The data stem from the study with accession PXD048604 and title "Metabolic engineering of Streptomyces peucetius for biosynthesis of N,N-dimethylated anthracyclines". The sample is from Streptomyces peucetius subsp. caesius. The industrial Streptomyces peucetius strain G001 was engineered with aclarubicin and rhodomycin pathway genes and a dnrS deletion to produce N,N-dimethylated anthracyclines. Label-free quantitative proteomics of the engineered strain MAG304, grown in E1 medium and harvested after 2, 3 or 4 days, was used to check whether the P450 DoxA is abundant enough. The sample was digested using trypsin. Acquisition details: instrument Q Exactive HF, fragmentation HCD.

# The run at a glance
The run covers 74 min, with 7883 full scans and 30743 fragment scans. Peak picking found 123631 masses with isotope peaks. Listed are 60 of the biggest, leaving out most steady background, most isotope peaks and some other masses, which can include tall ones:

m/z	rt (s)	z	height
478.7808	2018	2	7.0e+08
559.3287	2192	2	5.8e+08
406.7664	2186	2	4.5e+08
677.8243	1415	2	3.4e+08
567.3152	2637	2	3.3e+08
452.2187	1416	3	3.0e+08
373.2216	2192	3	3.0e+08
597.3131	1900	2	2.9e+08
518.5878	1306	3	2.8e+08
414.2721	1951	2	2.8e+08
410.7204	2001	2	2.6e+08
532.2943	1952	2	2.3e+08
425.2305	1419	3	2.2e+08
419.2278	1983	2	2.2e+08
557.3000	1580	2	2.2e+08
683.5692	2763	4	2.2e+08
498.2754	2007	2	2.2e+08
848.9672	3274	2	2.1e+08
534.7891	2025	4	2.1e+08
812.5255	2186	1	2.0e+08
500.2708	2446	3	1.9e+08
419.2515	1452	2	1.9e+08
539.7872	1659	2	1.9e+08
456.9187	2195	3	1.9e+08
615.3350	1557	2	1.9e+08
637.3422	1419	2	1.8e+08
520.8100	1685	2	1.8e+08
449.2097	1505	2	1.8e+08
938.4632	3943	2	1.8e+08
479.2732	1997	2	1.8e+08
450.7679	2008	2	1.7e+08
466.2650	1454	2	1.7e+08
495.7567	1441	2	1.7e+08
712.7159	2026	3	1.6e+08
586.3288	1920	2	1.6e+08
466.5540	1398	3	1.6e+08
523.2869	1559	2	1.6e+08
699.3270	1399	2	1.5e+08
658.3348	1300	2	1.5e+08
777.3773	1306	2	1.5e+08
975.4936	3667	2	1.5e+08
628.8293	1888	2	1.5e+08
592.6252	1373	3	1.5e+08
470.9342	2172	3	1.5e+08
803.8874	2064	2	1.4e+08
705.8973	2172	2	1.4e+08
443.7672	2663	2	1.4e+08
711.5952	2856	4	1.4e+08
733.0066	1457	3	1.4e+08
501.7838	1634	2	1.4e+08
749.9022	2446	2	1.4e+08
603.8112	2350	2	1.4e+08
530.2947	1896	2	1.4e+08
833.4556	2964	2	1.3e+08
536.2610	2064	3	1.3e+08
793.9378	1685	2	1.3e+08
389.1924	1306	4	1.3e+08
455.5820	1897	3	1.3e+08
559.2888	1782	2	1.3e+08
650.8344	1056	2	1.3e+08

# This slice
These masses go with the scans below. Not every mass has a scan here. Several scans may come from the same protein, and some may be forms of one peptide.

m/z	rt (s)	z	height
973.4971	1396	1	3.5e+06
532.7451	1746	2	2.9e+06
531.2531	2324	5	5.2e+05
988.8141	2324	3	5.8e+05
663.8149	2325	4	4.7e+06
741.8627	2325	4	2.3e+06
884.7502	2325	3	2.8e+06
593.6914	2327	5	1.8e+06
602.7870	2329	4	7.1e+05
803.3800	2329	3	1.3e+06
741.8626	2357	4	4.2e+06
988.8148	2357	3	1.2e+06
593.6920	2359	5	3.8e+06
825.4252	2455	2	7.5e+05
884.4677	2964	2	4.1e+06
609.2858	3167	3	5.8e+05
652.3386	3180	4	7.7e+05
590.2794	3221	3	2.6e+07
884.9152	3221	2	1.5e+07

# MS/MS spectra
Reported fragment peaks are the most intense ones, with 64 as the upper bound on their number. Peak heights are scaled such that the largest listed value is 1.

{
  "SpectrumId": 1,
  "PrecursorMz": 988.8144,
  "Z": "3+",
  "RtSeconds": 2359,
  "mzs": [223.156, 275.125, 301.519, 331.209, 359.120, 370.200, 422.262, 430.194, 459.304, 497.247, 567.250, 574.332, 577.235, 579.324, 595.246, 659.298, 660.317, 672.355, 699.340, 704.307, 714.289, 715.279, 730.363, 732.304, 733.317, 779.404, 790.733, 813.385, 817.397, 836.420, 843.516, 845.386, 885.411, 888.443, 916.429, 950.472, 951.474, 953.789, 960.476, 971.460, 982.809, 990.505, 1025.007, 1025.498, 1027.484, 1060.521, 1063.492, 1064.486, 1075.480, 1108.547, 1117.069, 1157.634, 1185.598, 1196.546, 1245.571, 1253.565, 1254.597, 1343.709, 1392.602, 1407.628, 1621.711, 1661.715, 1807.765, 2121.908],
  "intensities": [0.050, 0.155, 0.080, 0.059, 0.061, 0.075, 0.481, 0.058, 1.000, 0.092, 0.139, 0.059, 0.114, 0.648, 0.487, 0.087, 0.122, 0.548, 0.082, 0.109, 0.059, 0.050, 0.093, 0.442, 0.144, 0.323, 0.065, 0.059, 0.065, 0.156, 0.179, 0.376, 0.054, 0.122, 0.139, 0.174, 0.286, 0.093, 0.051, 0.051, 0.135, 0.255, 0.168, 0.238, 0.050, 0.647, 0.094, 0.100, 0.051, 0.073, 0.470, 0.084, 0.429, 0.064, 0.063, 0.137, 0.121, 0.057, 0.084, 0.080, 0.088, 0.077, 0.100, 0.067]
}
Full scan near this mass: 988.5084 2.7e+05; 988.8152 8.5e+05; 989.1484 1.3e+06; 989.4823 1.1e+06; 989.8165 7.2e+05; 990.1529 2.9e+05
First choice: N[Deamidated]GEGVHHIAFGTADVDADAQDIRDKGVR
Probability: 0.90
From: Methylmalonyl-CoA epimerase (mce, A0ABY6IBQ7)
Peak assignments: 275.125 int HH, 331.209 y3, 359.120 b4, 422.262 y7++, 459.304 y4, 567.250 a6, 574.332 y5, 577.235 b6-H2O, 579.324 y10++, 595.246 b6, 672.355 y12++, 704.307 a7, 714.289 b7-H2O, 715.279 b7-NH3, 732.304 b7, 779.404 y14++, 817.397 a8, 843.516 y7, 845.386 b8, 888.443 y25+++, 916.429 b9, 950.472 y27+++, 951.474 y18++, 982.809 precursor-H2O+++, 1025.007 y19++, 1060.521 y20++, 1063.492 b10, 1064.486 b10 isotope, 1108.547 y21-NH3++, 1117.069 y21++, 1157.634 y10, 1185.598 y22++, 1253.565 b24++, 1343.709 y12, 1407.628 b14, 1621.711 b16, 2121.908 b21

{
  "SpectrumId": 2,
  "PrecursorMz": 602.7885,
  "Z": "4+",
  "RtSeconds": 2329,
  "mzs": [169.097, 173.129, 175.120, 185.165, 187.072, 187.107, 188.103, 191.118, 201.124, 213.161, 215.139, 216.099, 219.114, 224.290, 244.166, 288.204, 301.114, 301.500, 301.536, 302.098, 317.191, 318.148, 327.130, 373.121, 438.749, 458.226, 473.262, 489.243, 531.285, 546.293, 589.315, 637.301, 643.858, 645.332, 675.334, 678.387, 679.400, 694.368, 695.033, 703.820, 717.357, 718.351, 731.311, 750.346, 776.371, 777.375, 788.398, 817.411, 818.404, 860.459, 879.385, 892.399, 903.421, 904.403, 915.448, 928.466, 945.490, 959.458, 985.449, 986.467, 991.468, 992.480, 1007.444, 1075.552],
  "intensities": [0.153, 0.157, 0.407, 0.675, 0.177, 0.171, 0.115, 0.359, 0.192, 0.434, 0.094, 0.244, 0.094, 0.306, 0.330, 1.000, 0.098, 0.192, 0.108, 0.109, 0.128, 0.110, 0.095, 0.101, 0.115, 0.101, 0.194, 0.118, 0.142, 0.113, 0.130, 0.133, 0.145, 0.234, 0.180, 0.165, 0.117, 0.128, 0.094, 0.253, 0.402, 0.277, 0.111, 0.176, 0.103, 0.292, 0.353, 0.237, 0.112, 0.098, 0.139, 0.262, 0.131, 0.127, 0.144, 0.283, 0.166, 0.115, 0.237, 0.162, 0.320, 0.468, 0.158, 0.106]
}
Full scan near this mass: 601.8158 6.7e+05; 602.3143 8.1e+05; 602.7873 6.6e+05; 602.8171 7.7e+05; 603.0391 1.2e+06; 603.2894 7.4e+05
First choice: NGEGVHHIAFGTADVDADAQDIR
Probability: 0.90
From: Methylmalonyl-CoA epimerase (mce, A0ABY6IBQ7)
Peak assignments: 175.120 y1, 288.204 y2, 301.114 b3, 302.098 int DAD, 458.226 b9++, 531.285 y4, 637.301 b13-H2O++, 703.820 b14++, 717.357 y6, 731.311 b7, 788.398 y7, 903.421 y8, 915.448 b9, 985.449 y9-NH3

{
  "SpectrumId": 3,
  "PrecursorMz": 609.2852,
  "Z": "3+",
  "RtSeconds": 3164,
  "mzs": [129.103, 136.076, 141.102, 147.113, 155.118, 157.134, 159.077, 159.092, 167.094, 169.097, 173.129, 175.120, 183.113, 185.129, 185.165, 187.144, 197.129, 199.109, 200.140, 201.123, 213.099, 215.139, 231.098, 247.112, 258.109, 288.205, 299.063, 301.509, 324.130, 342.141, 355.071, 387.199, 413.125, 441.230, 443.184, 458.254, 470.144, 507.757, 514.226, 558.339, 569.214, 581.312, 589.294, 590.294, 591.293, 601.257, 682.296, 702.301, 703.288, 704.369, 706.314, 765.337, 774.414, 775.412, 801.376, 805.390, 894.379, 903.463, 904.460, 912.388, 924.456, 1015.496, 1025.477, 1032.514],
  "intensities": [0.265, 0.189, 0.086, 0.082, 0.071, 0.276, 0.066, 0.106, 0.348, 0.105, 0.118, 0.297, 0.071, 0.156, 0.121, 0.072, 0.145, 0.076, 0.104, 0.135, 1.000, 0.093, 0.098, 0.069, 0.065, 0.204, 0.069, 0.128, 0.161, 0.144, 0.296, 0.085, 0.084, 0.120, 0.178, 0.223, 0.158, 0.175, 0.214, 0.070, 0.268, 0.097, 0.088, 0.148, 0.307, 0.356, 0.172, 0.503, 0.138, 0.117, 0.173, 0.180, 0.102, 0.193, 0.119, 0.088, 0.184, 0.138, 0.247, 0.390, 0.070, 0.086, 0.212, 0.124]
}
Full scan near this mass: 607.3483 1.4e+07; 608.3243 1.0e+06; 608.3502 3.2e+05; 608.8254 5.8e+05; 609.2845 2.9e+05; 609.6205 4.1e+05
First choice: DC[Carbamidomethyl]HGVLTELVTSATEH[Carbamidomethyl]
Probability: 0.75
From: Methylmalonyl-CoA epimerase (mce, A0ABY6IBQ7), if the peptide is right
Peak assignments: 213.099 y1, 324.130 y2-H2O, 342.141 y2, 413.125 b3, 443.184 y3, 470.144 b4, 514.226 y4, 569.214 b5, 601.257 y5, 682.296 b6, 702.301 y6, 765.337 b7-H2O, 801.376 y7, 894.379 b8-H2O, 912.388 b8, 1025.477 b9

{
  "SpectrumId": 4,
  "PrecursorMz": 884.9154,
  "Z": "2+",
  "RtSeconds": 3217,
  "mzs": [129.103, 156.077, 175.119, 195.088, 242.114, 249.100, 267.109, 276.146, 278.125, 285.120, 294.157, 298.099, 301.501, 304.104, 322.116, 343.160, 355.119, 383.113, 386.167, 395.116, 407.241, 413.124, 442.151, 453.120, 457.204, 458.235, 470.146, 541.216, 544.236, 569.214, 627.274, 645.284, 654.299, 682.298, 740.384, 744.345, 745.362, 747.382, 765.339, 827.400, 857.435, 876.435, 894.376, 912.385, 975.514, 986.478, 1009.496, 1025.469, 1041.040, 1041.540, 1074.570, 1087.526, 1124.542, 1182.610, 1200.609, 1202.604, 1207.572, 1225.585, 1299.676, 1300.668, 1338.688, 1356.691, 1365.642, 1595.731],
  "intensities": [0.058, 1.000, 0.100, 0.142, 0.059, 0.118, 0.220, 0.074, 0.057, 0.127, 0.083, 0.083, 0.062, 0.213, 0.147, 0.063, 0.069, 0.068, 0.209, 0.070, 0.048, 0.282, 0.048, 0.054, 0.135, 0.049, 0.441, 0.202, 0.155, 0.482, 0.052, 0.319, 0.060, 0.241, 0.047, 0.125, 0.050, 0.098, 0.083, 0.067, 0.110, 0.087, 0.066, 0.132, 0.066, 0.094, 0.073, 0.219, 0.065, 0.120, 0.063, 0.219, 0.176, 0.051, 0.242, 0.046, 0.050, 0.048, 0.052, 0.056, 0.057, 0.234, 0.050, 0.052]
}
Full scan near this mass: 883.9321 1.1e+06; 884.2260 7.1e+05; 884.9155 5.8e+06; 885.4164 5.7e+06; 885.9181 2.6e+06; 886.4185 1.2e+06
First choice: DC[Carbamidomethyl]HGVLTELVTSATEH
Probability: 0.99
From: Methylmalonyl-CoA epimerase (mce, A0ABY6IBQ7)
Peak assignments: 156.077 y1, 195.088 int HG, 267.109 y2-H2O, 285.120 y2, 294.157 int HGV, 298.099 int C[Carbamidomethyl]H, 355.119 int C[Carbamidomethyl]HG, 386.167 y3, 395.116 b3-H2O, 407.241 int HGVL, 413.124 b3, 442.151 a4, 457.204 y4, 470.146 b4, 541.216 a5, 544.236 y5, 569.214 b5, 627.274 y6-H2O, 645.284 y6, 654.299 a6, 682.298 b6, 744.345 y7, 747.382 y14++, 765.339 b7-H2O, 827.400 y15++, 857.435 y8, 894.376 b8-H2O, 912.385 b8, 986.478 y9, 1025.469 b9, 1087.526 y10, 1124.542 b10, 1182.610 y11-H2O, 1200.609 y11, 1207.572 b11-H2O, 1225.585 b11, 1299.676 y12, 1300.668 y12 isotope, 1338.688 y13-H2O, 1356.691 y13, 1365.642 b13-H2O, 1595.731 b15-H2O

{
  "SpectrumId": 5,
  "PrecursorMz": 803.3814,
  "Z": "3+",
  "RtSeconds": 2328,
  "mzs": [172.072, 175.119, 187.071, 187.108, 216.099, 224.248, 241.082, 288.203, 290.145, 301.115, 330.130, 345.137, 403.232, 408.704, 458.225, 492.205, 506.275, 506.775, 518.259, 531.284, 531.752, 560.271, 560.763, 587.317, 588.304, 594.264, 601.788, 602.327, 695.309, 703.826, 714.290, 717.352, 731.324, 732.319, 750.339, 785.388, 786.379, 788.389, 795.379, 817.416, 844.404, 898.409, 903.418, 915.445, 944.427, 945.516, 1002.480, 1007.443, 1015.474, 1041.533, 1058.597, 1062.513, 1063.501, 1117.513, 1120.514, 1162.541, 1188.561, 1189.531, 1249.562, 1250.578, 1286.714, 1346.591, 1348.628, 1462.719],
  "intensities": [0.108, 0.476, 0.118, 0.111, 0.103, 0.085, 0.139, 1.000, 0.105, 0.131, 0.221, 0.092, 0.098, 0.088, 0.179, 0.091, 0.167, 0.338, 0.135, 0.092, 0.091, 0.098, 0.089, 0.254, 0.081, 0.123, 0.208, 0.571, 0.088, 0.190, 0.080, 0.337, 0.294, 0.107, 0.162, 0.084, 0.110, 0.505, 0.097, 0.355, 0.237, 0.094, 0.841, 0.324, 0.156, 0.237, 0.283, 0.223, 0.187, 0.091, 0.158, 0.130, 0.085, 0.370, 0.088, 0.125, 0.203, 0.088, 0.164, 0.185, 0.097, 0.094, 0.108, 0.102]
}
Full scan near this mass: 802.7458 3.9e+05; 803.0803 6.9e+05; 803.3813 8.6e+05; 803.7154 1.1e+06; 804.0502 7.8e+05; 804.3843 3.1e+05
The same neutral mass as scan 2, in a different charge state and at about the same time. Shared peaks include that scan's b9++, b14++, y1, y2, y4, y6, y7 and y8.
First choice: NGEGVHHIAFGTADVDADAQDIR
Probability: 0.99
From: Methylmalonyl-CoA epimerase (mce, A0ABY6IBQ7)
Peak assignments: 172.072 b2, 175.119 y1, 187.071 int GE, 288.203 y2, 301.115 b3, 330.130 int DVD, 403.232 y3, 458.225 b9++, 531.284 y4, 560.271 b11++, 594.264 b6, 601.788 b12-H2O++, 602.327 y5, 695.309 b14-NH3++, 703.826 b14++, 714.290 b7-NH3, 717.352 y6, 731.324 b7, 788.389 y7, 844.404 b8, 898.409 b9-NH3, 903.418 y8, 915.445 b9, 1002.480 y9, 1062.513 b10, 1117.513 y10, 1188.561 y11

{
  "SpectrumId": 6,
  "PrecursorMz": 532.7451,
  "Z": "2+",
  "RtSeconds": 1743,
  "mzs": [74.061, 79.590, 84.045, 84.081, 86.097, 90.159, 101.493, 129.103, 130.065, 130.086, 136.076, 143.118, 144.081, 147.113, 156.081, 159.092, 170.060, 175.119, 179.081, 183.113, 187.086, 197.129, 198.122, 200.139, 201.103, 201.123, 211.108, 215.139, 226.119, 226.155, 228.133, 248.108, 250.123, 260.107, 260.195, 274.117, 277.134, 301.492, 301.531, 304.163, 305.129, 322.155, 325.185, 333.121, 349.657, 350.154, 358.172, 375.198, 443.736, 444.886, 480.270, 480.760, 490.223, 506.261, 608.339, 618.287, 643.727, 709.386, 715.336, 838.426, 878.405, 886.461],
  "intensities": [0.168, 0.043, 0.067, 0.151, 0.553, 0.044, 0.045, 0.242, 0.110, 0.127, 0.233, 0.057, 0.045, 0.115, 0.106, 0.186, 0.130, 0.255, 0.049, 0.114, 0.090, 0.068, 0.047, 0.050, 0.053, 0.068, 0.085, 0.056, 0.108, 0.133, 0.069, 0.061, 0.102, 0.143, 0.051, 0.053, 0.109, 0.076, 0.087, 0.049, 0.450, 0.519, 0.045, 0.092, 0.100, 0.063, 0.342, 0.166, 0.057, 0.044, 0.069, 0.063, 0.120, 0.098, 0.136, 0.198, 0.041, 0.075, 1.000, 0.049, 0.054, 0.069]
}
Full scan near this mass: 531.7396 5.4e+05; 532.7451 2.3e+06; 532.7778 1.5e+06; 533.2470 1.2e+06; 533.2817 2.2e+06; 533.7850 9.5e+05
First choice: WYPQDAER
Probability: 0.99
Peak assignments: 84.045 imm(E-H2O), 136.076 imm(Y), 159.092 imm(W), 175.119 y1, 304.163 y2, 322.155 a2, 349.657 y6-NH3++, 350.154 b2, 358.172 y6++, 375.198 y3, 490.223 y4, 618.287 y5, 715.336 y6, 878.405 y7

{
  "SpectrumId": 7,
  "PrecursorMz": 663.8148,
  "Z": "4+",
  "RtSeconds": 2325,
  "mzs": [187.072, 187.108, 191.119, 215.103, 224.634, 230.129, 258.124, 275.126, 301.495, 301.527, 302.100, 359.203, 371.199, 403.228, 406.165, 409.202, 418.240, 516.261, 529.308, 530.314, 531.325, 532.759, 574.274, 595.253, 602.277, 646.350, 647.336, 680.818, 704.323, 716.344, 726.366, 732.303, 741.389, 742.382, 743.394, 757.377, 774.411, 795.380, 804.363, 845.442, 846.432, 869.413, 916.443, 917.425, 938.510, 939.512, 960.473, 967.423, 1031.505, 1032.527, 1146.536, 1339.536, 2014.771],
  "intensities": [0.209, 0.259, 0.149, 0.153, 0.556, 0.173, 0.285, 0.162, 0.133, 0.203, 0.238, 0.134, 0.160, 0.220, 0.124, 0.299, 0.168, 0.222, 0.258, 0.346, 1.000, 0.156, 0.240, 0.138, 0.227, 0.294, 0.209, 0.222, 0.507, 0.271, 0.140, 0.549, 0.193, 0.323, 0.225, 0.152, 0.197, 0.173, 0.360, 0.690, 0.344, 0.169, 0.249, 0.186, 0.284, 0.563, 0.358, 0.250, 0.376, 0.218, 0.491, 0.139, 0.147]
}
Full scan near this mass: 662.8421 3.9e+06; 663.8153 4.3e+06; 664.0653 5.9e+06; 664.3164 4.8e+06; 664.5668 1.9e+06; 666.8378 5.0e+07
Against scan 1, the neutral mass is about 312.19 Da lighter. The peaks in common include that scan's b6, b7 and b9. Shifted by that mass, divided by the ion's charge: scan 1's y7 to 531.325 (y4 here), y10 to 845.442 (y7 here), y12 to 1031.505 (y9 here), y12++ to 516.261 (y9++ here), y18++ to 795.380 (y15++ here).
First choice: N[Deamidated]GEGVHHIAFGTADVDADAQDIRDK
Probability: 0.98
From: Methylmalonyl-CoA epimerase (mce, A0ABY6IBQ7)
Peak assignments: 187.072 int GE, 187.108 int DV-CO, 215.103 int DV, 275.126 int HH, 302.100 b3, 418.240 y3, 516.261 y9++, 531.325 y4, 595.253 b6, 602.277 b12-H2O++, 646.350 y5, 680.818 y12++, 704.323 b14++, 716.344 y13++, 732.303 b7, 757.377 y6-NH3, 774.411 y6, 795.380 y15++, 845.442 y7, 916.443 b9, 960.473 y8, 1031.505 y9, 1146.536 y10

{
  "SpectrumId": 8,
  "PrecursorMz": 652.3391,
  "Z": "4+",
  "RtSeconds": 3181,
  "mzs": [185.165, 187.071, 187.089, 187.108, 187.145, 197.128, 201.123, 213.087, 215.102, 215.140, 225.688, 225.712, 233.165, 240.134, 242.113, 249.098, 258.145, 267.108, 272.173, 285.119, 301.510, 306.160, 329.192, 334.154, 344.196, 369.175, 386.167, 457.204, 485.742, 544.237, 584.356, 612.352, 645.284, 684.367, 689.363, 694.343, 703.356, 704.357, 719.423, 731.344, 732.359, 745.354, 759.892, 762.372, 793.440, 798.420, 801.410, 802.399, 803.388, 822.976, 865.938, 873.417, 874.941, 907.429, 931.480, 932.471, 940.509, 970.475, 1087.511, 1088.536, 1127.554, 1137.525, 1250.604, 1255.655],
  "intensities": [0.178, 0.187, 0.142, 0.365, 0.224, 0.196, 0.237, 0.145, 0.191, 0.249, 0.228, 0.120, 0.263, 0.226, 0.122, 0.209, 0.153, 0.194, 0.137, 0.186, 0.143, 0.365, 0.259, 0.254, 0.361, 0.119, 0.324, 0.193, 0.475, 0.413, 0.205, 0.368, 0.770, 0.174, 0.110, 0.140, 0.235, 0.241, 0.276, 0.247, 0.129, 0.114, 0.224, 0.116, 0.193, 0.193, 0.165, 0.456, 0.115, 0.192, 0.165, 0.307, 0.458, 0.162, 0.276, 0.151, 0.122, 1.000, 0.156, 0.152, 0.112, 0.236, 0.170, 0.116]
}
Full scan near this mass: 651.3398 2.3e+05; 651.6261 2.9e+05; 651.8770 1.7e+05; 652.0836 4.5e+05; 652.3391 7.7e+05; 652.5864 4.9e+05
First choice: ITFLHPKDC[Carbamidomethyl]HGVLTELVTSATEH at M+1
Probability: 0.90
From: Methylmalonyl-CoA epimerase (mce, A0ABY6IBQ7)
Peak assignments: 187.145 a2, 197.128 b2-H2O, 215.140 b2, 267.108 y2-H2O, 285.119 y2, 344.196 b3-H2O, 386.167 y3, 457.204 y4, 544.237 y5, 584.356 a5, 612.352 b5, 645.284 y6, 694.343 b12-H2O++, 703.356 b12++, 759.892 b13++, 801.410 b14-H2O++, 865.938 b15-H2O++, 874.941 b15++, 931.480 b16++, 1087.511 y10

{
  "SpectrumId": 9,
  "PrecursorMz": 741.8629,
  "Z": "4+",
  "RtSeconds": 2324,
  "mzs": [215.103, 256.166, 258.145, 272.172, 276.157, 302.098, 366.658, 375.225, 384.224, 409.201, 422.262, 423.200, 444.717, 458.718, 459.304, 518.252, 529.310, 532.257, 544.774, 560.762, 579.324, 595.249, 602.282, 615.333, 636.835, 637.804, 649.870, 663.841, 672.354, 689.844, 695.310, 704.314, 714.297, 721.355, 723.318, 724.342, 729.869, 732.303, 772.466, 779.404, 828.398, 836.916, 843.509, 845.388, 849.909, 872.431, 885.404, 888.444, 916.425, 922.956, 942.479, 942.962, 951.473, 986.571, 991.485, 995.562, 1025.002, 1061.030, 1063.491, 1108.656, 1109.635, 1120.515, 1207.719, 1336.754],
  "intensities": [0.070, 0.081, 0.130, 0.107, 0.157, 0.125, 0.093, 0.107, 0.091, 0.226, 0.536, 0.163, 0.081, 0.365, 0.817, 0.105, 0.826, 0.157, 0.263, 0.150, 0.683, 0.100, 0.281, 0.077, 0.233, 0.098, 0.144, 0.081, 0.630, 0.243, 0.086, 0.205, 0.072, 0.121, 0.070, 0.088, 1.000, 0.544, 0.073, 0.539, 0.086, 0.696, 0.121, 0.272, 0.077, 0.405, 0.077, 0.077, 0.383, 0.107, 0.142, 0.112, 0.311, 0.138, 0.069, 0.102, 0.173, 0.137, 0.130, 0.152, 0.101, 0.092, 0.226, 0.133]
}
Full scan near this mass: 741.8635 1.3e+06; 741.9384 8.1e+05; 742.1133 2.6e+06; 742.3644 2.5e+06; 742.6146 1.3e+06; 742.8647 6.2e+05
The same neutral mass as scan 1, in a different charge state. Shared peaks include that scan's y7, y7++, y10++, y12++, y14++, y18++, y19++ and y25+++.
First choice: N[Deamidated]GEGVHHIAFGTADVDADAQDIRDKGVR
Probability: 0.98
From: Methylmalonyl-CoA epimerase (mce, A0ABY6IBQ7)
Peak assignments: 215.103 int DV, 302.098 b3, 366.658 b7++, 422.262 y7++, 423.200 b8++, 458.718 b9++, 459.304 y4, 532.257 b10++, 560.762 b11++, 579.324 y10++, 595.249 b6, 602.282 b12-H2O++, 636.835 y11++, 637.804 b13-H2O++, 663.841 y12-NH3++, 672.354 y12++, 695.310 b14-H2O++, 704.314 b14++, 714.297 b7-H2O, 721.355 y13-NH3++, 729.869 y13++, 732.303 b7, 779.404 y14++, 828.398 y15-NH3++, 836.916 y15++, 843.509 y7, 845.388 b8, 872.431 y16++, 888.444 y25+++, 916.425 b9, 922.956 y17++, 942.962 y18-NH3++, 951.473 y18++, 1025.002 y19++, 1063.491 b10, 1120.515 b11

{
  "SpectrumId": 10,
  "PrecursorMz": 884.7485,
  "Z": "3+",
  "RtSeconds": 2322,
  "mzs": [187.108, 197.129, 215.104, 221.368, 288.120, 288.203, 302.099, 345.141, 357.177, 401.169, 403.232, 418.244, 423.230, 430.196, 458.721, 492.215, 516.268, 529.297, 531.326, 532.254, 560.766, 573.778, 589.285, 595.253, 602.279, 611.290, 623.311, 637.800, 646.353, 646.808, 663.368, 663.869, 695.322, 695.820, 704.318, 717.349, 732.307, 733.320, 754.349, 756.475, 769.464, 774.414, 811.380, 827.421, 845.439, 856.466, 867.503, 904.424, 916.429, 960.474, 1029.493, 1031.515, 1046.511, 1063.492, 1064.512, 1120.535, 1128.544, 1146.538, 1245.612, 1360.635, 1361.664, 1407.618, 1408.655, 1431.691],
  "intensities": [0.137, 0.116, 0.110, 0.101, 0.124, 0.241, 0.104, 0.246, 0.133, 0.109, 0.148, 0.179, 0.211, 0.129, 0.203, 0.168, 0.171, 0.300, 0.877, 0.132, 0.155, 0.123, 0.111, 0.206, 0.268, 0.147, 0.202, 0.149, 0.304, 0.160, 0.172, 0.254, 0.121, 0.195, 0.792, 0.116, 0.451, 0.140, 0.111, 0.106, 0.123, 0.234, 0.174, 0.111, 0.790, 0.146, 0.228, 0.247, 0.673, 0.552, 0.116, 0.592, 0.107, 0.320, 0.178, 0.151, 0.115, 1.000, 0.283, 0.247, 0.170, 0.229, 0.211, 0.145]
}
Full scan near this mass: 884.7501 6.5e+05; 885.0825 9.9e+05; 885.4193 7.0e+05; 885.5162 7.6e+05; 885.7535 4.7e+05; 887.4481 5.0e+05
Same neutral mass as scan 7, at another charge and at about the same time. The peaks in common include that scan's y4, y5, y6, y7, y8, y9, y9++ and y10.
First choice: N[Deamidated]GEGVHHIAFGTADVDADAQDIRDK
Probability: 0.98
From: Methylmalonyl-CoA epimerase (mce, A0ABY6IBQ7)
Peak assignments: 187.108 int DV-CO, 215.104 int DV, 288.120 int TAD, 302.099 b3, 345.141 int GTAD, 357.177 int QDI, 401.169 int ADVD, 418.244 y3, 423.230 y7++, 458.721 b9++, 516.268 y9++, 531.326 y4, 532.254 b10++, 560.766 b11++, 573.778 y10++, 595.253 b6, 602.279 b12-H2O++, 611.290 b12++, 623.311 y11++, 637.800 b13-H2O++, 646.353 y5, 646.808 b13++, 695.322 b14-H2O++, 695.820 b14-H2O++ isotope, 704.318 b14++, 732.307 b7, 774.414 y6, 811.380 b16++, 845.439 y7, 904.424 y17++, 916.429 b9, 960.474 y8, 1029.493 y19++, 1031.515 y9, 1063.492 b10, 1120.535 b11, 1128.544 y10-H2O, 1146.538 y10, 1245.612 y11, 1360.635 y12, 1407.618 b14, 1431.691 y13

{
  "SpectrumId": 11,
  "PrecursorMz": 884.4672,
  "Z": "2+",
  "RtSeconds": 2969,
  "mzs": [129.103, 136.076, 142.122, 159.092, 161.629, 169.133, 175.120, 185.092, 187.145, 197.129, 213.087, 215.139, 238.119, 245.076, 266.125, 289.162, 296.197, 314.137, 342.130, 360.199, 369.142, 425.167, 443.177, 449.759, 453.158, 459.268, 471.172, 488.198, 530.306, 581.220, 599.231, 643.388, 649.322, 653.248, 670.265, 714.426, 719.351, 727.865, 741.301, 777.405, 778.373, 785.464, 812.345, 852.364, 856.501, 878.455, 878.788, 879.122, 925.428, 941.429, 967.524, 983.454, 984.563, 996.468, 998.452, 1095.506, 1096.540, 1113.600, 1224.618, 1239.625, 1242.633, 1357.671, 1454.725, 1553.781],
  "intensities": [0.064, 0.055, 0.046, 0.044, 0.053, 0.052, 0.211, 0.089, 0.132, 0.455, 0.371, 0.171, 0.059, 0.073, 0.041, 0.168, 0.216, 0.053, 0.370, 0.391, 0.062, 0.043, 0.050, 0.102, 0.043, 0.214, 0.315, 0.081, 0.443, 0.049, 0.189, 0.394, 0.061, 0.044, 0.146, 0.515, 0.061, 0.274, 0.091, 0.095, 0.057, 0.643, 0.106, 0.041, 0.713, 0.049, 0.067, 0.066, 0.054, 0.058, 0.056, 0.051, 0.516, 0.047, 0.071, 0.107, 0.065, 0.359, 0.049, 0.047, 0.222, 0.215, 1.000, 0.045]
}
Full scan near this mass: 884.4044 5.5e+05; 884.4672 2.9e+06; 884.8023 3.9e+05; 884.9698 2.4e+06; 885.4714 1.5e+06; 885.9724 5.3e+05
First choice: LTVPDEEQAAALAVAGGR
Probability: 0.99
Peak assignments: 175.120 y1, 185.092 int PD-CO, 187.145 a2, 197.129 b2-H2O, 213.087 int PD, 215.139 b2, 245.076 int DE, 289.162 y3, 296.197 b3-H2O, 342.130 int PDE, 360.199 y4, 459.268 y5, 471.172 int PDEE, 530.306 y6, 599.231 int PDEEQ, 643.388 y7, 670.265 int PDEEQA, 714.426 y8, 719.351 y15-NH3++, 727.865 y15++, 777.405 y16++, 785.464 y9, 856.501 y10, 967.524 y11-NH3, 984.563 y11, 1113.600 y12, 1242.633 y13, 1357.671 y14, 1454.725 y15, 1553.781 y16

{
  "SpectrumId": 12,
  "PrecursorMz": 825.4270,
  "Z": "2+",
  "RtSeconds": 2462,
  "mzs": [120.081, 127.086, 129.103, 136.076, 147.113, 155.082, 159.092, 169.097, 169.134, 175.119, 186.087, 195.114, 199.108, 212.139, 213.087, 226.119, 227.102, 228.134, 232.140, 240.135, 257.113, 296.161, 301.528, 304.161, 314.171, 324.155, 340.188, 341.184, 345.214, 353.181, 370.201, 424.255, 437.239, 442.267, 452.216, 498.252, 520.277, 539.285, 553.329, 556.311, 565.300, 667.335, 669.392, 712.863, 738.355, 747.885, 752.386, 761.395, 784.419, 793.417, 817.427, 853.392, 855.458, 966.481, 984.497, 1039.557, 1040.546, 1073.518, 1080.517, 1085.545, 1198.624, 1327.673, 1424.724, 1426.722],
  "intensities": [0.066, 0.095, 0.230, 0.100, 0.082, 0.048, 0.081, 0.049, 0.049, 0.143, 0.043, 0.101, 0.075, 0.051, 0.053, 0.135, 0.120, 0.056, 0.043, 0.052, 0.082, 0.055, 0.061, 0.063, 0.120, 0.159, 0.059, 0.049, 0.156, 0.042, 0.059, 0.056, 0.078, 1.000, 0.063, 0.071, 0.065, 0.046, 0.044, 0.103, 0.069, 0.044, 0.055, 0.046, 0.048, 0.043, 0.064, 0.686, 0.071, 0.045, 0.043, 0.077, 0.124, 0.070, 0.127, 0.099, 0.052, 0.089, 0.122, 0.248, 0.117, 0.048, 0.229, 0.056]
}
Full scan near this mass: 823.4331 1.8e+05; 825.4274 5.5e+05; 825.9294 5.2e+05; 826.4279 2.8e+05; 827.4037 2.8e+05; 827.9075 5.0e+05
First choice: AGPPELTEADLNPPTK
Probability: 0.99
Peak assignments: 127.086 int GP-CO, 129.103 y1-H2O, 147.113 y1, 155.082 int GP, 195.114 int PP, 199.108 int PT, 226.119 b3, 227.102 int PE, 228.134 int LN, 296.161 int PPT, 324.155 int PPE, 340.188 int PEL, 345.214 y3, 424.255 y4-H2O, 437.239 int PPEL, 442.267 y4, 452.216 b5, 539.285 y5-NH3, 556.311 y5, 565.300 b6, 669.392 y6, 712.863 y13++, 752.386 y14-H2O++, 761.395 y14++, 784.419 y7, 855.458 y8, 966.481 y9-H2O, 984.497 y9, 1085.545 y10, 1198.624 y11, 1327.673 y12, 1424.724 y13

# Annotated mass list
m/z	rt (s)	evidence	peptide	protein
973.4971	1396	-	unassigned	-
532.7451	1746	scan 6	WYPQDAER	-
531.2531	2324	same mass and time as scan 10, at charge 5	N[Deamidated]GEGVHHIAFGTADVDADAQDIRDK	mce
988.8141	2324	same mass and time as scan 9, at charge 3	N[Deamidated]GEGVHHIAFGTADVDADAQDIRDKGVR	mce
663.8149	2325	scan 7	N[Deamidated]GEGVHHIAFGTADVDADAQDIRDK	mce
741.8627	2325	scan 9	N[Deamidated]GEGVHHIAFGTADVDADAQDIRDKGVR	mce
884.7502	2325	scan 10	N[Deamidated]GEGVHHIAFGTADVDADAQDIRDK	mce
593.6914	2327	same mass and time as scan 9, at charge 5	N[Deamidated]GEGVHHIAFGTADVDADAQDIRDKGVR	mce
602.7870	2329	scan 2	NGEGVHHIAFGTADVDADAQDIR	mce
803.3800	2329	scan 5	NGEGVHHIAFGTADVDADAQDIR	mce
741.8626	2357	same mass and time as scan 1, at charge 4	N[Deamidated]GEGVHHIAFGTADVDADAQDIRDKGVR	mce
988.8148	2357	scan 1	N[Deamidated]GEGVHHIAFGTADVDADAQDIRDKGVR	mce
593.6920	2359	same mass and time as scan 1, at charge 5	N[Deamidated]GEGVHHIAFGTADVDADAQDIRDKGVR	mce
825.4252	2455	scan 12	AGPPELTEADLNPPTK	-
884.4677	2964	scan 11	LTVPDEEQAAALAVAGGR	-
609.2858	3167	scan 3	DC[Carbamidomethyl]HGVLTELVTSATEH[Carbamidomethyl] (uncertain)	mce, if the peptide is right
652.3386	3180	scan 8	ITFLHPKDC[Carbamidomethyl]HGVLTELVTSATEH at M+1	mce
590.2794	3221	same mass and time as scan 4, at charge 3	DC[Carbamidomethyl]HGVLTELVTSATEH	mce
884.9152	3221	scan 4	DC[Carbamidomethyl]HGVLTELVTSATEH	mce

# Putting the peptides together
- Scans 1, 2, 4, 5, 7, 8, 9 and 10: 5 peptides of Methylmalonyl-CoA epimerase (mce, A0ABY6IBQ7). These scans cover residues 78-105 and 120-142 of its 142 residues. Scan 3 may belong here too.